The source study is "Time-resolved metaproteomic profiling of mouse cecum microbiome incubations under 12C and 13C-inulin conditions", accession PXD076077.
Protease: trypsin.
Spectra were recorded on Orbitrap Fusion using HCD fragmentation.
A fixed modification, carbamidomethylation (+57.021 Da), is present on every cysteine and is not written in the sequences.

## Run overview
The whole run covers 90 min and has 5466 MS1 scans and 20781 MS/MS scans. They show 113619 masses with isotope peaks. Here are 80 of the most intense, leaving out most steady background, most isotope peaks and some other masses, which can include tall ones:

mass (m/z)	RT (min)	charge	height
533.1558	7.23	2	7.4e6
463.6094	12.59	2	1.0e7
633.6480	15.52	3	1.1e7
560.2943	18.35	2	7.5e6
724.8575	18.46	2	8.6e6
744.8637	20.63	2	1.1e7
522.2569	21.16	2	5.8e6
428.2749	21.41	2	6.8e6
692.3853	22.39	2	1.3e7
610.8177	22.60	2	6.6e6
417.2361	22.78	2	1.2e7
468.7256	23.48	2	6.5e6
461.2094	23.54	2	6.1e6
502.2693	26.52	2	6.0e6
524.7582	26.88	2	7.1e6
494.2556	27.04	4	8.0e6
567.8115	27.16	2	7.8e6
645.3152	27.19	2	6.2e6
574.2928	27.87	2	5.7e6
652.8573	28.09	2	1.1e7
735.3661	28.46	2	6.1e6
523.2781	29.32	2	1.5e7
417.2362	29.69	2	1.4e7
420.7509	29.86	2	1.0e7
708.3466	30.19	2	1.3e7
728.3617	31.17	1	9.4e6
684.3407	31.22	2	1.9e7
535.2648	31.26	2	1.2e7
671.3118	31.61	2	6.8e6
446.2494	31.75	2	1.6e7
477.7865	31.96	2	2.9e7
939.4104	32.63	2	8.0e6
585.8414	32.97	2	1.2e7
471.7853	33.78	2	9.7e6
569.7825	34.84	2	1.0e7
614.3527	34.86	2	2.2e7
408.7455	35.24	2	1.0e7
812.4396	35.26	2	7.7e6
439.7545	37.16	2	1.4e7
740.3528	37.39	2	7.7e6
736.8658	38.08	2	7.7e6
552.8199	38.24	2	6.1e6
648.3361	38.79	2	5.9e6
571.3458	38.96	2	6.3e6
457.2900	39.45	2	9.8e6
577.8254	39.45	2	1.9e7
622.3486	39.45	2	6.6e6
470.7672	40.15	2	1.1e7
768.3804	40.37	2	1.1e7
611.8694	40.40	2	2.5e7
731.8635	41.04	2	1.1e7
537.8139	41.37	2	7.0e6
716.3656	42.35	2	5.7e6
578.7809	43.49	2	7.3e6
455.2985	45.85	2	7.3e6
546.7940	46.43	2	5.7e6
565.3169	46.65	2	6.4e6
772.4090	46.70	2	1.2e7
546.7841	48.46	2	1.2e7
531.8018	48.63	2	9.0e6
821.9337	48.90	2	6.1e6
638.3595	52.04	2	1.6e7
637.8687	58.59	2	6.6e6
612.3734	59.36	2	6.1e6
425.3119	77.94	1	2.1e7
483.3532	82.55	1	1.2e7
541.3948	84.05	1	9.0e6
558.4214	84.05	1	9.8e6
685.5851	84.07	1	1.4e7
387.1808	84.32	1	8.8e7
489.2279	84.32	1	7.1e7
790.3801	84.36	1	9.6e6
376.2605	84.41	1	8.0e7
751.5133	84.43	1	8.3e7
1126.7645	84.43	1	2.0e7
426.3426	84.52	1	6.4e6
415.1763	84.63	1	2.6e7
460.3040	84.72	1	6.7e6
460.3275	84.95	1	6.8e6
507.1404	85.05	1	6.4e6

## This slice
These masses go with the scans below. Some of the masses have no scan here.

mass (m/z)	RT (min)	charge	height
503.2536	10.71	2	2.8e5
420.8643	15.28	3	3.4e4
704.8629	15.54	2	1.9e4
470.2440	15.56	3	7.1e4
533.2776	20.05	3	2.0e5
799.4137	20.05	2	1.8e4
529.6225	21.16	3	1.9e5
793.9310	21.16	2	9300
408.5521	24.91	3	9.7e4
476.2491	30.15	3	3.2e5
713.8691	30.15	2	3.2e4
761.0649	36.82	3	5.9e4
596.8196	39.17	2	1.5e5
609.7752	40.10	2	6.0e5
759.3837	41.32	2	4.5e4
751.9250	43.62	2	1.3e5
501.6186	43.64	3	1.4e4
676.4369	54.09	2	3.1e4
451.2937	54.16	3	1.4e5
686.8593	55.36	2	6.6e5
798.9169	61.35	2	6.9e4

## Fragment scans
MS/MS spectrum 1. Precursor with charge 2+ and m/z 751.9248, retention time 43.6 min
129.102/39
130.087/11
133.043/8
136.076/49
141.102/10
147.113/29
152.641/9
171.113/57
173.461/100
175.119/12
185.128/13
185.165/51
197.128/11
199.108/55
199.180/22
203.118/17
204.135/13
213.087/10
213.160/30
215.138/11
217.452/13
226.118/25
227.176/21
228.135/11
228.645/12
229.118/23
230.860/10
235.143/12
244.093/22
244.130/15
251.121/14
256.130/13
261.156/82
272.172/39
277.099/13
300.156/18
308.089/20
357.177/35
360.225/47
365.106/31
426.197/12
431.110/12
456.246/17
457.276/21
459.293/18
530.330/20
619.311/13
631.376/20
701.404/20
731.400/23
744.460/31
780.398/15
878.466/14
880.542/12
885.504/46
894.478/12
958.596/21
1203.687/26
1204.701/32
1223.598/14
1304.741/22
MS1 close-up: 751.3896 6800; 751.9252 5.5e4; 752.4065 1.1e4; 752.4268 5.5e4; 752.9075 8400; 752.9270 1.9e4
Peak identities:
- y1, 147.113
- y2, 261.156
- y3, 360.225
- y4, 459.293
- y5, 530.330
- y6, 631.376
- y7, 744.460
- y9, 958.596
- y12, 1203.687
- y13, 1304.741
- y14(2+), 701.404
- b2, 199.108
- b3, 300.156
- b4, 357.177
- y1-H2O, 129.102
- y1-NH3, 130.087
- y2-NH3, 244.130
- b5-H2O, 426.197
- a2, 171.113
- int PTG, 256.130
Candidate: TPTGSTTILTAVVNK - 99%

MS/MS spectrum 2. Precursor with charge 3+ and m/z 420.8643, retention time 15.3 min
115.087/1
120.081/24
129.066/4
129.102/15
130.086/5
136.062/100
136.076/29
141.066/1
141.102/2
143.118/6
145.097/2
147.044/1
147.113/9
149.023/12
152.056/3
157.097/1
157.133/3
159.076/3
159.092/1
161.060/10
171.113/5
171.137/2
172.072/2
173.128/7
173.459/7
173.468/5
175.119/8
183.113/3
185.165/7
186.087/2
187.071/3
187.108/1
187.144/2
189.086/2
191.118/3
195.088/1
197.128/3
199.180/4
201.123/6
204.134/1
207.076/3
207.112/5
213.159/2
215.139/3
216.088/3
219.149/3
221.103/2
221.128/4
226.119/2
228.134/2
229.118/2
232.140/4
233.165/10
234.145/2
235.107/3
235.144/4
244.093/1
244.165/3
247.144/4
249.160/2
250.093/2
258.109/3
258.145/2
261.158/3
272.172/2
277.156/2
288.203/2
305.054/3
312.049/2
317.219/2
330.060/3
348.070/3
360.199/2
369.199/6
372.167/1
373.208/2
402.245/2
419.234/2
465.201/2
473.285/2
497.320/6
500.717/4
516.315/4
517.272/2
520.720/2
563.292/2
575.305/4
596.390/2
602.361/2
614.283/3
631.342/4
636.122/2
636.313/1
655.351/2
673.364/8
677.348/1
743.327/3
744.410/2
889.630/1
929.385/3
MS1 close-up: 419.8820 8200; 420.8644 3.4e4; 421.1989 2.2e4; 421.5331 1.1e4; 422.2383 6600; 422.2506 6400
Peak identities:
- y1, 175.119
- y2, 232.140
- y3, 369.199
- y5, 614.283
- y6, 743.327
- y6(2+), 372.167
- y8, 929.385
- y8(2+), 465.201
- y9(2+), 500.717
- b2, 261.158
- a2, 233.165
- immonium F, 120.081
Candidate: LFAGEENMHGR - 75%

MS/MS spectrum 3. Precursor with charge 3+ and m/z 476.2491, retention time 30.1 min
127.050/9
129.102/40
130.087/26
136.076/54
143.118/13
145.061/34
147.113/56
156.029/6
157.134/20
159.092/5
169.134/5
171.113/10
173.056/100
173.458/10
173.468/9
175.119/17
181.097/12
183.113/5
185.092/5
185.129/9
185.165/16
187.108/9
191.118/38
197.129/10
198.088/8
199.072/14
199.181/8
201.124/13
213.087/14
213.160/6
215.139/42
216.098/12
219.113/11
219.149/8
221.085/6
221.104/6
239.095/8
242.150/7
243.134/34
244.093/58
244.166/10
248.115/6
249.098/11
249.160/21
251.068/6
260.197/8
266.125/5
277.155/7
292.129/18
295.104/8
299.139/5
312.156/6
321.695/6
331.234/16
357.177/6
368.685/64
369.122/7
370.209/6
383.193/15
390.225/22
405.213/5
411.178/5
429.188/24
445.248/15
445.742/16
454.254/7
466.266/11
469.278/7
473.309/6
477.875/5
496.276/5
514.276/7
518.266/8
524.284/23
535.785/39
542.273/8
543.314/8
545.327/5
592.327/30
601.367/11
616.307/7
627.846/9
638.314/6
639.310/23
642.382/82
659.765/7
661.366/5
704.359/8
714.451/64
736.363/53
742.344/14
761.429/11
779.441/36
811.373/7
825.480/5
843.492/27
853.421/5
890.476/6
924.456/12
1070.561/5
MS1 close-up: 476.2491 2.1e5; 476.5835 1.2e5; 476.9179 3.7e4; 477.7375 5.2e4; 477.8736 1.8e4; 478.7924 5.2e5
Peak identities:
- y1, 147.113
- y2, 260.197
- y3, 331.234
- y5, 545.327
- y6, 642.382
- y6(2+), 321.695
- y7, 779.441
- y7(2+), 390.225
- y8(2+), 454.254
- y9, 1070.561
- y9(2+), 535.785
- y10(2+), 592.327
- y11(2+), 627.846
- b2, 173.056
- b3, 244.093
- b4, 357.177
- y1-H2O, 129.102
- y1-NH3, 130.087
- y7-H2O, 761.429
- y8-NH3, 890.476
- y8-H2O(2+), 445.248
- y8-NH3(2+), 445.742
- a2, 145.061
- a3, 216.098
- int GAL, 242.150
- int PVD, 312.156
- int PVDA, 383.193
- int LYQ, 405.213
- int YQH, 429.188
- int PVDAI, 496.276
- int LYQH, 542.273
- immonium Y, 136.076
Candidate: DGALYQHPVDAIK - 99%

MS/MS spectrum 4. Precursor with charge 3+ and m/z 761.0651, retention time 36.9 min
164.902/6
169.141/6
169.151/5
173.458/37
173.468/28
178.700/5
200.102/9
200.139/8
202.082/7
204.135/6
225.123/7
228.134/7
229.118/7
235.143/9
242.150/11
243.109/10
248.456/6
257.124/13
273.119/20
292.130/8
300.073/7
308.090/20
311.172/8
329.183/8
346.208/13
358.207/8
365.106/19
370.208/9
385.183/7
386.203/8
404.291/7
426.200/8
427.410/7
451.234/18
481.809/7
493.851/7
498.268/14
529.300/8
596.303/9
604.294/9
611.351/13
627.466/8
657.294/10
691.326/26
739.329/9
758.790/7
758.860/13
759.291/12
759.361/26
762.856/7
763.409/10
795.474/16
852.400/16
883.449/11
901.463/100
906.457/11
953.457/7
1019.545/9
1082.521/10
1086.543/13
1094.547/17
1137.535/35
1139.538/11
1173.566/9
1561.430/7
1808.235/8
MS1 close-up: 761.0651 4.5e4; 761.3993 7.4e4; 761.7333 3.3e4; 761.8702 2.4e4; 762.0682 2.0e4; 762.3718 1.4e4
Peak identities:
- y3, 346.208
- y5, 604.294
- y6, 691.326
- y8, 901.463
- y8(2+), 451.234
- y10, 1086.543
- y11, 1173.566
- b2, 242.150
- b3, 370.208
- b4, 498.268
- b5, 611.351
- b7, 795.474
- y3-NH3, 329.183
- y8-H2O, 883.449
- b2-NH3, 225.123
- int QQQ, 385.183
Candidate: LQQQILAAQNSGQPLSEEAQK - 99%
Likely co-fragmented peptide: ASNIGEVCQFAAAGK, charge 2, m/z 761.87; its peaks: y2 204.135, b3 273.119, b4 386.203, y8 852.400, y11 1137.535

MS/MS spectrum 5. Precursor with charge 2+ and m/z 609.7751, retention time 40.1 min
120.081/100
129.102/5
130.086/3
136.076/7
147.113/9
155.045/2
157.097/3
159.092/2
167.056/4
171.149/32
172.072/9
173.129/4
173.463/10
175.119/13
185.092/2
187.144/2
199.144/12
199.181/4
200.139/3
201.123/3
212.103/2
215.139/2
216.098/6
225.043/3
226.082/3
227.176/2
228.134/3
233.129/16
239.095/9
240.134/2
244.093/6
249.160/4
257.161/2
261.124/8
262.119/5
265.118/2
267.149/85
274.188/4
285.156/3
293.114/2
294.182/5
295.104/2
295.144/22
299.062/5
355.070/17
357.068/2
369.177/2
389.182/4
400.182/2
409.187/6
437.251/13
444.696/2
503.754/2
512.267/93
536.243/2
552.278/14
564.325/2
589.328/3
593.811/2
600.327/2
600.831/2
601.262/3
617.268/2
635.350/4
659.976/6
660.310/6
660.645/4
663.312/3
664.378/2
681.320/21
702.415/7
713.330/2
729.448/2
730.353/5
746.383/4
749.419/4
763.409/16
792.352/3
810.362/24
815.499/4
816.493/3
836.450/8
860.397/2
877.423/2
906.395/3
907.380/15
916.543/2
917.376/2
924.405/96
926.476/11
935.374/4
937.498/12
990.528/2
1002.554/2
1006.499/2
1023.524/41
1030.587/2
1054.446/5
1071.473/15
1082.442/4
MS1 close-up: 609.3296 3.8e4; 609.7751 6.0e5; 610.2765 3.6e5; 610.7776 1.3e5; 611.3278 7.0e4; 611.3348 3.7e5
Peak identities:
- y1, 175.119
- y2, 274.188
- y3, 437.251
- y4, 552.278
- y5, 681.320
- y6, 810.362
- y7, 924.405
- y8, 1071.473
- y8(2+), 536.243
- b2, 295.144
- b3, 409.187
- y2-NH3, 257.161
- y5-H2O, 663.312
- y6-H2O, 792.352
- y7-H2O, 906.395
- y7-NH3, 907.380
- y8-NH3, 1054.446
- a2, 267.149
- p-NH3(2+), 601.262
- int NE-CO, 216.098
- int NE-H2O, 226.082
- int NE, 244.093
- int FN, 262.119
- immonium F, 120.081
- immonium Y, 136.076
Candidate: FFNEEDYVR - 99%

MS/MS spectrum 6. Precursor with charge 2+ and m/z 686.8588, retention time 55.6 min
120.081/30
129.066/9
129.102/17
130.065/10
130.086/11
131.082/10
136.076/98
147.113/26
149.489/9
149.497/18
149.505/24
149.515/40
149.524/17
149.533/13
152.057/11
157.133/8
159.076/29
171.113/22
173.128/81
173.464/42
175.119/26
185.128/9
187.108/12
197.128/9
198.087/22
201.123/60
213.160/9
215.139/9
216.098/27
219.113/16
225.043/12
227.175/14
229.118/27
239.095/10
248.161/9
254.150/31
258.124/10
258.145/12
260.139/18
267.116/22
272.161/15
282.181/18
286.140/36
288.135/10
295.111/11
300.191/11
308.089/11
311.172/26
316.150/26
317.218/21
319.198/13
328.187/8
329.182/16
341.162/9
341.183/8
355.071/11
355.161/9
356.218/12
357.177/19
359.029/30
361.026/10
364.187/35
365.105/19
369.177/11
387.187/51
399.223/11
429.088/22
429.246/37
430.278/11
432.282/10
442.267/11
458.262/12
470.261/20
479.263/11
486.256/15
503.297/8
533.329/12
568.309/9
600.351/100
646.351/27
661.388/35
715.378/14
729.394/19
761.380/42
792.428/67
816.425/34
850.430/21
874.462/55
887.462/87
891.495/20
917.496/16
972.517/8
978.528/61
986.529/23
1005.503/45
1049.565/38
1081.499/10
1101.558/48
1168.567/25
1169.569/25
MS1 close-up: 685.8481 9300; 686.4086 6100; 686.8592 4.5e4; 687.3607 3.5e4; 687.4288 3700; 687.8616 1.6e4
Peak identities:
- y1, 147.113
- y3, 317.218
- y4, 503.297
- y5, 600.351
- y6, 715.378
- y7, 816.425
- y8, 887.462
- y9, 986.529
- y10, 1101.558
- b2, 159.076
- b3, 272.161
- b4, 387.187
- b5, 486.256
- y1-H2O, 129.102
- y1-NH3, 130.086
- y3-NH3, 300.191
- b3-H2O, 254.150
- b4-H2O, 369.177
- a2, 131.082
- a5, 458.262
- int DVA, 286.140
- int SLD, 316.150
- int LDV, 328.187
- int PWG, 341.162
- int LDVA, 399.223
Candidate: ASLDVATDPWGIK - 99%

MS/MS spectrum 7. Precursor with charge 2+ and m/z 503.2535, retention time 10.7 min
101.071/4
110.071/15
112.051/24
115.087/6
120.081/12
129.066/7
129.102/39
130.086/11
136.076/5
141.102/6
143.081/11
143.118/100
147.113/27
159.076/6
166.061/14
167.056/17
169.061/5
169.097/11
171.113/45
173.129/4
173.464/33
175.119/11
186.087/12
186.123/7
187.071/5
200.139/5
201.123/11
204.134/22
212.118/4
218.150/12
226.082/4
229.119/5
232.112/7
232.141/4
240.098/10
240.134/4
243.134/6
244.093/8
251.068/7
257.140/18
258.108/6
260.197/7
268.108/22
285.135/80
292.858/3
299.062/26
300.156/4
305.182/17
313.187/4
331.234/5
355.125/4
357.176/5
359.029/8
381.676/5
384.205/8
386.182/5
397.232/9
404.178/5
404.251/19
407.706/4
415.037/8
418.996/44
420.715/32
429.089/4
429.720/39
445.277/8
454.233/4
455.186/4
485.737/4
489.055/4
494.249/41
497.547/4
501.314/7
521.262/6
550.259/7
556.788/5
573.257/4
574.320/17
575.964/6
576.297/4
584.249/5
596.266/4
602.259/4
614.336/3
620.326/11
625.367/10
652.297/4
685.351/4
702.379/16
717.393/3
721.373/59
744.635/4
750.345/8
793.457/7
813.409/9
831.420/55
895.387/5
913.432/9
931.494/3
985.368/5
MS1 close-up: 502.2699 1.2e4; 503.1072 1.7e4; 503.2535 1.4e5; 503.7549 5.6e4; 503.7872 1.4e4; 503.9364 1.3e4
Peak identities:
- y1, 147.113
- y2, 204.134
- y3, 305.182
- y4, 404.251
- y6, 620.326
- y7, 721.373
- y8(2+), 429.720
- b2, 285.135
- b3, 386.182
- b5, 602.259
- y1-H2O, 129.102
- y1-NH3, 130.086
- y2-H2O, 186.123
- y8-H2O(2+), 420.715
- b5-H2O, 584.249
- a2, 257.140
- p-H2O(2+), 494.249
- int HTTD, 455.186
- immonium H, 110.071
- immonium F, 120.081
Candidate: FHTTDVTGK - 99%

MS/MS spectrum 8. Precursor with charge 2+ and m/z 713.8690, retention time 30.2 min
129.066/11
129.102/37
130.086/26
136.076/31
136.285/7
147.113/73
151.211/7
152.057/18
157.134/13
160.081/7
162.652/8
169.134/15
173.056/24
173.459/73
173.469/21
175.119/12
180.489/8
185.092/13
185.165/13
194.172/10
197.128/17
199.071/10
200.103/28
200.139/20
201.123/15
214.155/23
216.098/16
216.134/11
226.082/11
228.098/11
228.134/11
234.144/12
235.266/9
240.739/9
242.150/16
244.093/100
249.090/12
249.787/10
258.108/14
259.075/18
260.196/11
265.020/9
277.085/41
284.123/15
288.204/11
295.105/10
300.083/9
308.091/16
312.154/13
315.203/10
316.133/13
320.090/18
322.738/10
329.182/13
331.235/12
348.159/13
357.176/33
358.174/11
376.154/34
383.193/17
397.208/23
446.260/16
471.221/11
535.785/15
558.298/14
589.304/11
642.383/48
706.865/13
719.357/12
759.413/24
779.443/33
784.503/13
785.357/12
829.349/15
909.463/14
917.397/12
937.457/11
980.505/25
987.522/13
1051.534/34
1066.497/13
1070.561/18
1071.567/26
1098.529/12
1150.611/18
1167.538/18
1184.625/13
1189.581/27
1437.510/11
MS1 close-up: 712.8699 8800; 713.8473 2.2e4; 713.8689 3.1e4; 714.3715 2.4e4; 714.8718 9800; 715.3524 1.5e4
The same neutral mass as scan 3, in a different charge state and at about the same time. Shared peaks include scan 3's b4, y1, y2, y3, y6, y7, y9 and y9(2+).
Peak identities:
- y1, 147.113
- y2, 260.196
- y3, 331.235
- y4, 446.260
- y6, 642.383
- y7, 779.443
- y9, 1070.561
- y9(2+), 535.785
- b2, 173.056
- b3, 244.093
- b4, 357.176
- b7, 785.357
- b11, 1167.538
- y1-H2O, 129.102
- y1-NH3, 130.086
- b3-H2O, 226.082
- a3, 216.098
- a4, 329.182
- int GAL, 242.150
- int PVD, 312.154
- int PVDA, 383.193
- immonium Y, 136.076
Candidate: DGALYQHPVDAIK - 99%

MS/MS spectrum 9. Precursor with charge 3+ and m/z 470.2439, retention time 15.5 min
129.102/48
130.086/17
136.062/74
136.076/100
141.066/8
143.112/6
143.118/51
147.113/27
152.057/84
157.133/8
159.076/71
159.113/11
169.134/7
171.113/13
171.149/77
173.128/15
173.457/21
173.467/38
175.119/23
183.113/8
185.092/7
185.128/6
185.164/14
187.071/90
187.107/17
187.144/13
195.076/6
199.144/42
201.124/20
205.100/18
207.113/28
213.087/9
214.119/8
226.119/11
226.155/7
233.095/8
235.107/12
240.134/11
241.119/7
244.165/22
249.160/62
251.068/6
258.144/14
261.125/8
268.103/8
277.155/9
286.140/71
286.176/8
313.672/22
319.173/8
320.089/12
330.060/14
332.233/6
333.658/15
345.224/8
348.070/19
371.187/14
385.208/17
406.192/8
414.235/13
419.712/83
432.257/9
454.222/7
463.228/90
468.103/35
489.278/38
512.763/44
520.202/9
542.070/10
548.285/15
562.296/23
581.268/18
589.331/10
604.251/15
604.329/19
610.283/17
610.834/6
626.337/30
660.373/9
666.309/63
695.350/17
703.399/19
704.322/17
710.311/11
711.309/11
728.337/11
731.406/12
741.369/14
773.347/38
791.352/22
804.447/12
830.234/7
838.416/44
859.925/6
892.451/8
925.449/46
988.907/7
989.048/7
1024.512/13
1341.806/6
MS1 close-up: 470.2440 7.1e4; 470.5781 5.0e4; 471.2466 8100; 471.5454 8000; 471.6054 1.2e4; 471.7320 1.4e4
Peak identities:
- y1, 175.119
- y4, 432.257
- y5, 489.278
- y6, 626.337
- y6(2+), 313.672
- y7, 741.369
- y7(2+), 371.187
- y8, 838.416
- y8(2+), 419.712
- y9, 925.449
- y9(2+), 463.228
- y10, 1024.512
- y10(2+), 512.763
- y11(2+), 562.296
- b2, 187.071
- b3, 286.140
- b4, 385.208
- y9-H2O(2+), 454.222
- a2, 159.076
- a3, 258.144
- int GGV, 214.119
- int VVS, 286.176
Candidate: DAVVVSPDHGGVTR - 99%

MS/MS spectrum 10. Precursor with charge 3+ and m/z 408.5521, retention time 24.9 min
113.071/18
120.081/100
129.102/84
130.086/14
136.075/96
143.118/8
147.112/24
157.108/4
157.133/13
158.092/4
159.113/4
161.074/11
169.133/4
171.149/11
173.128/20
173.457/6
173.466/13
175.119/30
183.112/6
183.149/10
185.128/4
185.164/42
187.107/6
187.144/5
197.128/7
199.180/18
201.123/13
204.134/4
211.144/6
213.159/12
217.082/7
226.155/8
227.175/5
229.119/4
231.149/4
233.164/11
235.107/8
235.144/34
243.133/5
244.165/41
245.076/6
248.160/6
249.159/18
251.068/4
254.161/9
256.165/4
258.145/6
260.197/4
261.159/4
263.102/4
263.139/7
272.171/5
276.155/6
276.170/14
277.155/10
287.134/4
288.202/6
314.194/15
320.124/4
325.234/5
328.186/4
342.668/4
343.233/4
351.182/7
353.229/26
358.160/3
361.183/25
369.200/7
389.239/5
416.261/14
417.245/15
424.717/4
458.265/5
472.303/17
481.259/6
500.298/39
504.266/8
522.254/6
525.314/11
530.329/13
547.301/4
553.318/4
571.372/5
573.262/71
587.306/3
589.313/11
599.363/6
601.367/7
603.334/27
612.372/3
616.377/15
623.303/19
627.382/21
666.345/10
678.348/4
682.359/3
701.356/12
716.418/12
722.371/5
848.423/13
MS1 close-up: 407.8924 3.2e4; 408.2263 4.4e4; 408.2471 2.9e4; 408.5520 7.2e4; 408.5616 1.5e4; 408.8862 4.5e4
Peak identities:
- y1, 175.119
- y3, 361.183
- y5, 573.262
- y5(2+), 287.134
- y6, 701.356
- y6(2+), 351.182
- y7, 848.423
- y7(2+), 424.717
- y8(2+), 481.259
- b2, 263.139
- y1-H2O, 157.108
- y1-NH3, 158.092
- y6-NH3(2+), 342.668
- a2, 235.144
- immonium F, 120.081
- immonium Y, 136.075
Candidate: VYLFKPDGER - 99%

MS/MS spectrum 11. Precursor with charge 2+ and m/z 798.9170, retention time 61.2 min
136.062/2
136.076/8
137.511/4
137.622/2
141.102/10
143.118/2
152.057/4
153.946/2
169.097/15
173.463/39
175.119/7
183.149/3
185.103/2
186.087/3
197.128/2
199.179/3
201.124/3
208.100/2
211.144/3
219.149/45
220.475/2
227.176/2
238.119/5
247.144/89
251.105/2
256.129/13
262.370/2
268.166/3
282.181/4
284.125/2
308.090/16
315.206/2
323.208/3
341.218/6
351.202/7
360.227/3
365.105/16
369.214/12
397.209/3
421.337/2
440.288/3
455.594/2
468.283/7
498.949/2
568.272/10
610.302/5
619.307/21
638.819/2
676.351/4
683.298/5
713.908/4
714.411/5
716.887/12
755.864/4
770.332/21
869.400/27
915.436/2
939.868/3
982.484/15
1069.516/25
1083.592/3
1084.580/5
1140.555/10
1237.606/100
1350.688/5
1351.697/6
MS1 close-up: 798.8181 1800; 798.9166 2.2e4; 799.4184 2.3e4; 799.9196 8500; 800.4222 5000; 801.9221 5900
Peak identities:
- y1, 175.119
- y4, 568.272
- y5, 683.298
- y6, 770.332
- y7, 869.400
- y8, 982.484
- y9, 1069.516
- y10, 1140.555
- y11, 1237.606
- y11(2+), 619.307
- y12, 1350.688
- b2, 247.144
- b3, 360.227
- y11-H2O(2+), 610.302
- a2, 219.149
- int PA-CO, 141.102
- int PA, 169.097
- int IP-CO, 183.149
- int SL, 201.124
- int IP, 211.144
- int PAS-H2O, 238.119
- int PAS, 256.129
- int IPA, 282.181
- int IPAS, 369.214
- int PASLV, 468.283
- immonium Y, 136.076
- y12+i, 1351.697
Candidate: VFIPASLVSDTYER - 99%

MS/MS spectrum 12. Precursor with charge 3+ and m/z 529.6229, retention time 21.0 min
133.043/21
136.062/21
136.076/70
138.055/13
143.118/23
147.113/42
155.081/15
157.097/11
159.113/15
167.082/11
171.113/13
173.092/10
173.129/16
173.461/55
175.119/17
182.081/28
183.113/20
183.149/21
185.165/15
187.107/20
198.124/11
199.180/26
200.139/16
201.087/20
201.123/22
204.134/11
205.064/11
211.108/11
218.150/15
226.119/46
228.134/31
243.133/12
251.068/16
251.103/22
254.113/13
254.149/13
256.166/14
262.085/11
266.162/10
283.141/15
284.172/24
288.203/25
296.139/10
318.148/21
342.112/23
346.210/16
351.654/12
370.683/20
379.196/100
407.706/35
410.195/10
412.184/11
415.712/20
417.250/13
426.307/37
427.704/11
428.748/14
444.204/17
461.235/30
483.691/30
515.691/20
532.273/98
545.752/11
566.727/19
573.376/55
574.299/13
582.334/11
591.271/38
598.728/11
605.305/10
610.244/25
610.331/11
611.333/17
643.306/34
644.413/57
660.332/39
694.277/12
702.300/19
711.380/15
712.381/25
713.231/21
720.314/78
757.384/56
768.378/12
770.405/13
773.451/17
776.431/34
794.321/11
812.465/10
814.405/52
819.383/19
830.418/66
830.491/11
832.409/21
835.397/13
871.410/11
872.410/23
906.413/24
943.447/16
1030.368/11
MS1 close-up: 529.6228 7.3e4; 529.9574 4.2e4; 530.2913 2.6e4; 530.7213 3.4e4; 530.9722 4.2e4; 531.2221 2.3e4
Peak identities:
- y1, 147.113
- y2, 218.150
- y3, 346.210
- y4, 461.235
- y5, 532.273
- y6, 660.332
- y7, 757.384
- y7(2+), 379.196
- y8, 814.405
- y8(2+), 407.706
- y9, 943.447
- b4, 426.307
- b5, 573.376
- b6, 644.413
- b7, 773.451
- y2-H2O, 200.139
- y2-NH3, 201.123
- y4-NH3, 444.204
- y6-NH3, 643.306
- y7-NH3(2+), 370.683
- b8-H2O, 812.465
- int GPQ, 283.141
- int EGPQ, 412.184
- int VVFA, 417.250
Candidate: KVVVFAEGPQADQAK - 99%

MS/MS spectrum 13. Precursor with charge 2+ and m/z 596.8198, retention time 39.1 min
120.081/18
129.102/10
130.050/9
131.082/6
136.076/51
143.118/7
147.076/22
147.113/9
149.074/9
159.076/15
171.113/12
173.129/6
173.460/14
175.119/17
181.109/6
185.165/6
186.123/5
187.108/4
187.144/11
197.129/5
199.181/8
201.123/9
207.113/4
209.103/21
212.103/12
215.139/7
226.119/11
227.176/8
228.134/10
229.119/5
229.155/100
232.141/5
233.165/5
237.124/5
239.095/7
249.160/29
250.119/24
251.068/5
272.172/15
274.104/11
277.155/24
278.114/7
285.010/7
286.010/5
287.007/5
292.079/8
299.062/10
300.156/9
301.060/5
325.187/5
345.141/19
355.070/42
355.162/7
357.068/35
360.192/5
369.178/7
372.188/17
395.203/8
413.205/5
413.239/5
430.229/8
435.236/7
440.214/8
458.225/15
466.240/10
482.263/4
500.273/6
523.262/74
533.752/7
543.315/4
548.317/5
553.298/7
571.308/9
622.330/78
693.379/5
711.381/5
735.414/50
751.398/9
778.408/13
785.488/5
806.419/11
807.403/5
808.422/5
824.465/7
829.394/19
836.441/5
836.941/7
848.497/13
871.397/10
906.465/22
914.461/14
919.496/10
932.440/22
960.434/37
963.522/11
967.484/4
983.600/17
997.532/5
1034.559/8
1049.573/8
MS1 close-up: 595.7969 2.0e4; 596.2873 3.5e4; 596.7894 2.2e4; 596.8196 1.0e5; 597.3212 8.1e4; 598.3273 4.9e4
Peak identities:
- y1, 175.119
- y2, 232.141
- y3, 395.203
- y4, 466.240
- y5, 523.262
- y6, 622.330
- y7, 735.414
- y8, 848.497
- y9, 963.522
- y9(2+), 482.263
- y10, 1034.559
- b2, 159.076
- b4, 345.141
- b5, 458.225
- b6, 571.308
- b3-H2O, 212.103
- b5-H2O, 440.214
- b6-H2O, 553.298
- a2, 131.082
- a5, 430.229
- a6, 543.315
- int VGA, 228.134
- int SAD, 274.104
- int ADL, 300.156
- int ADLL, 413.239
- immonium Y, 136.076
Candidate: ASADLLVGAYGR - 99%

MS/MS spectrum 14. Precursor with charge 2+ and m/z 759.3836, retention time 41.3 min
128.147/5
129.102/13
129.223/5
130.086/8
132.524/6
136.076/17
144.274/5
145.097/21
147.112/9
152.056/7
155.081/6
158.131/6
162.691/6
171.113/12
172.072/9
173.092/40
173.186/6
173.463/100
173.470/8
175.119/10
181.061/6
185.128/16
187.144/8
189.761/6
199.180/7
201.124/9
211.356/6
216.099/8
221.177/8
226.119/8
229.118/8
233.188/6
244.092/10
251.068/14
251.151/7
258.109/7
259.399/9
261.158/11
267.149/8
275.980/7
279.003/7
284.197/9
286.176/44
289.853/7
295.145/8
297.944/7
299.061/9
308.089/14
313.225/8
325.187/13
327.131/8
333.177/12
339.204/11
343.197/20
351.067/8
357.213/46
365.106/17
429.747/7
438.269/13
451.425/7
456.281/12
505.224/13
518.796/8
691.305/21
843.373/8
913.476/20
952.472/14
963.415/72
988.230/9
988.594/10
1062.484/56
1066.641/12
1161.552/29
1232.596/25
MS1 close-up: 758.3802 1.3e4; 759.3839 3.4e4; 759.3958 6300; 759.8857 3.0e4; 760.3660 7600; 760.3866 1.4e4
Peak identities:
- y1, 147.112
- y3, 333.177
- y5, 505.224
- y6, 691.305
- y9, 963.415
- y10, 1062.484
- y11, 1161.552
- y12, 1232.596
- b2, 173.092
- b3, 286.176
- b4, 357.213
- b5, 456.281
- y1-H2O, 129.102
- y1-NH3, 130.086
- b2-H2O, 155.081
- b4-H2O, 339.204
- b5-H2O, 438.269
- a2, 145.097
- int AV, 171.113
- int AI, 185.128
- int SQ, 216.099
- int IAV, 284.197
- int VVGS, 343.197
Candidate: TAIAVVGSQWGDEGK - 99%

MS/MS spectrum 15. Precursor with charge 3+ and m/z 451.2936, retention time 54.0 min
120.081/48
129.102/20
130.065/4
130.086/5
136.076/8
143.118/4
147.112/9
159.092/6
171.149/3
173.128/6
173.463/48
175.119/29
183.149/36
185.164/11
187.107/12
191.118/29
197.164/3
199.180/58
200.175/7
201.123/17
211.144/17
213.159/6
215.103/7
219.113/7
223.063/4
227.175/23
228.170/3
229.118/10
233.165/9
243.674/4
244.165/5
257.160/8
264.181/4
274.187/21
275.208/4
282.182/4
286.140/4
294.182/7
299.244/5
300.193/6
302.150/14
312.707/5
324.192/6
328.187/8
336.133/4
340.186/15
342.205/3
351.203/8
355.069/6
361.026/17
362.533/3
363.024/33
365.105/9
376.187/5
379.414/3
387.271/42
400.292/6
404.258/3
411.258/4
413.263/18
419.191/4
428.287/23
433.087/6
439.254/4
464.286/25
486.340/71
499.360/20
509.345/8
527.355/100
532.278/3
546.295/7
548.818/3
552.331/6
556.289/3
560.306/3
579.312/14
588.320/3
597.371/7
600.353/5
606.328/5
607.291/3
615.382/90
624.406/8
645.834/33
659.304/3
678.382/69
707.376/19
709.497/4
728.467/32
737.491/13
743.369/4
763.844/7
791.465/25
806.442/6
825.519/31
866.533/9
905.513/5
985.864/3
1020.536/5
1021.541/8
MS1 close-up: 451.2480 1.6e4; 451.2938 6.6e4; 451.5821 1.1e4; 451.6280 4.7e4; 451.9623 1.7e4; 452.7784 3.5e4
Peak identities:
- y1, 175.119
- y2, 274.187
- y3, 387.271
- y4, 486.340
- y4(2+), 243.674
- y5, 615.382
- y6, 728.467
- y7, 825.519
- y7(2+), 413.263
- b2, 228.170
- b4, 428.287
- b5, 527.355
- b5(2+), 264.181
- b6, 624.406
- b6(2+), 312.707
- b7, 737.491
- b8, 866.533
- y2-NH3, 257.160
- y5-H2O, 597.371
- y7-H2O(2+), 404.258
- b2-NH3, 211.144
- b4-NH3, 411.258
- b5-H2O, 509.345
- a2, 200.175
- a4, 400.292
- a5, 499.360
- a7, 709.497
- int VSI-H2O, 282.182
- int VSI, 300.193
- int LEV-H2O, 324.192
- int PLE, 340.186
- int LEV, 342.205
- int VPLE, 439.254
Candidate: KVSIVPLEVIVR - 99%

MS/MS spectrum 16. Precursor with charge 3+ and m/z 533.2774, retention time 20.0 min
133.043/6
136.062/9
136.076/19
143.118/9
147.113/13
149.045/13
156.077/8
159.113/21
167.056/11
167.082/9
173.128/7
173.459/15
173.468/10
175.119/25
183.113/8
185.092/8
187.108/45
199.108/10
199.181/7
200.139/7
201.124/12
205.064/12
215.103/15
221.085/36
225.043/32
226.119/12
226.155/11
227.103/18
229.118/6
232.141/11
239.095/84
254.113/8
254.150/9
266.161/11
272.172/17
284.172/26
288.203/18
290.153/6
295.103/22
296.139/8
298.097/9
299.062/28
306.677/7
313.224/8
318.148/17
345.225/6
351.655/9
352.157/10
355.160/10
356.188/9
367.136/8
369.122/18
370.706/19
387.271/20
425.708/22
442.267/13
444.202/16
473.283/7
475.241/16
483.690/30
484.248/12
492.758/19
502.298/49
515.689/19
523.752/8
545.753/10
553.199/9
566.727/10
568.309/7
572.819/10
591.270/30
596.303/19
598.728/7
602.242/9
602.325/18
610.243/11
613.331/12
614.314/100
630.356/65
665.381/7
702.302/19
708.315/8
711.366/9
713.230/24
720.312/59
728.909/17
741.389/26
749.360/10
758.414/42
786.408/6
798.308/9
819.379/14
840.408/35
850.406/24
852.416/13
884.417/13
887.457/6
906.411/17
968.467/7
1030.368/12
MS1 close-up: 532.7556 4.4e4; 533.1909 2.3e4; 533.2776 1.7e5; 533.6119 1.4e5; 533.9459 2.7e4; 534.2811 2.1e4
Peak identities:
- y1, 175.119
- y2, 288.203
- y3, 387.271
- y4, 502.298
- y5, 630.356
- y6, 758.414
- y7, 887.457
- y8(2+), 492.758
- b2, 200.139
- b3, 313.224
- b4, 442.267
- b6, 614.314
- b7, 711.366
- b7(2+), 356.188
- b8, 840.408
- b9, 968.467
- y5-NH3, 613.331
- y5-H2O(2+), 306.677
- y6-NH3, 741.389
- y6-H2O(2+), 370.706
- y8-NH3(2+), 484.248
- b2-NH3, 183.113
- b6-H2O, 596.303
- int PEQ, 355.160
Candidate: KALEGDPEQQDVIR - 99%

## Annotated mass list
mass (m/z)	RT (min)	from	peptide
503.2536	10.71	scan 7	FHTTDVTGK
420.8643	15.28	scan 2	LFAGEENMHGR (uncertain)
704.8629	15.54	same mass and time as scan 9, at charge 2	DAVVVSPDHGGVTR
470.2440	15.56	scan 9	DAVVVSPDHGGVTR
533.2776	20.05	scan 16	KALEGDPEQQDVIR
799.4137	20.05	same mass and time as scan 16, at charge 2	KALEGDPEQQDVIR
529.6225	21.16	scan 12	KVVVFAEGPQADQAK
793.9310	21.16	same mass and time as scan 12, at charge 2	KVVVFAEGPQADQAK
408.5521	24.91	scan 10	VYLFKPDGER
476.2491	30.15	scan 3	DGALYQHPVDAIK
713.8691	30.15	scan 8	DGALYQHPVDAIK
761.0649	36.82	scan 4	LQQQILAAQNSGQPLSEEAQK
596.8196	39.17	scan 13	ASADLLVGAYGR
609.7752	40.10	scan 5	FFNEEDYVR
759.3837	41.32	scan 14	TAIAVVGSQWGDEGK
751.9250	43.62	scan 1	TPTGSTTILTAVVNK
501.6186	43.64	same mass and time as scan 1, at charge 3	TPTGSTTILTAVVNK
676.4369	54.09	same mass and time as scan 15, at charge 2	KVSIVPLEVIVR
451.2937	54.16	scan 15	KVSIVPLEVIVR
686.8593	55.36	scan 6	ASLDVATDPWGIK
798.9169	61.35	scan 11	VFIPASLVSDTYER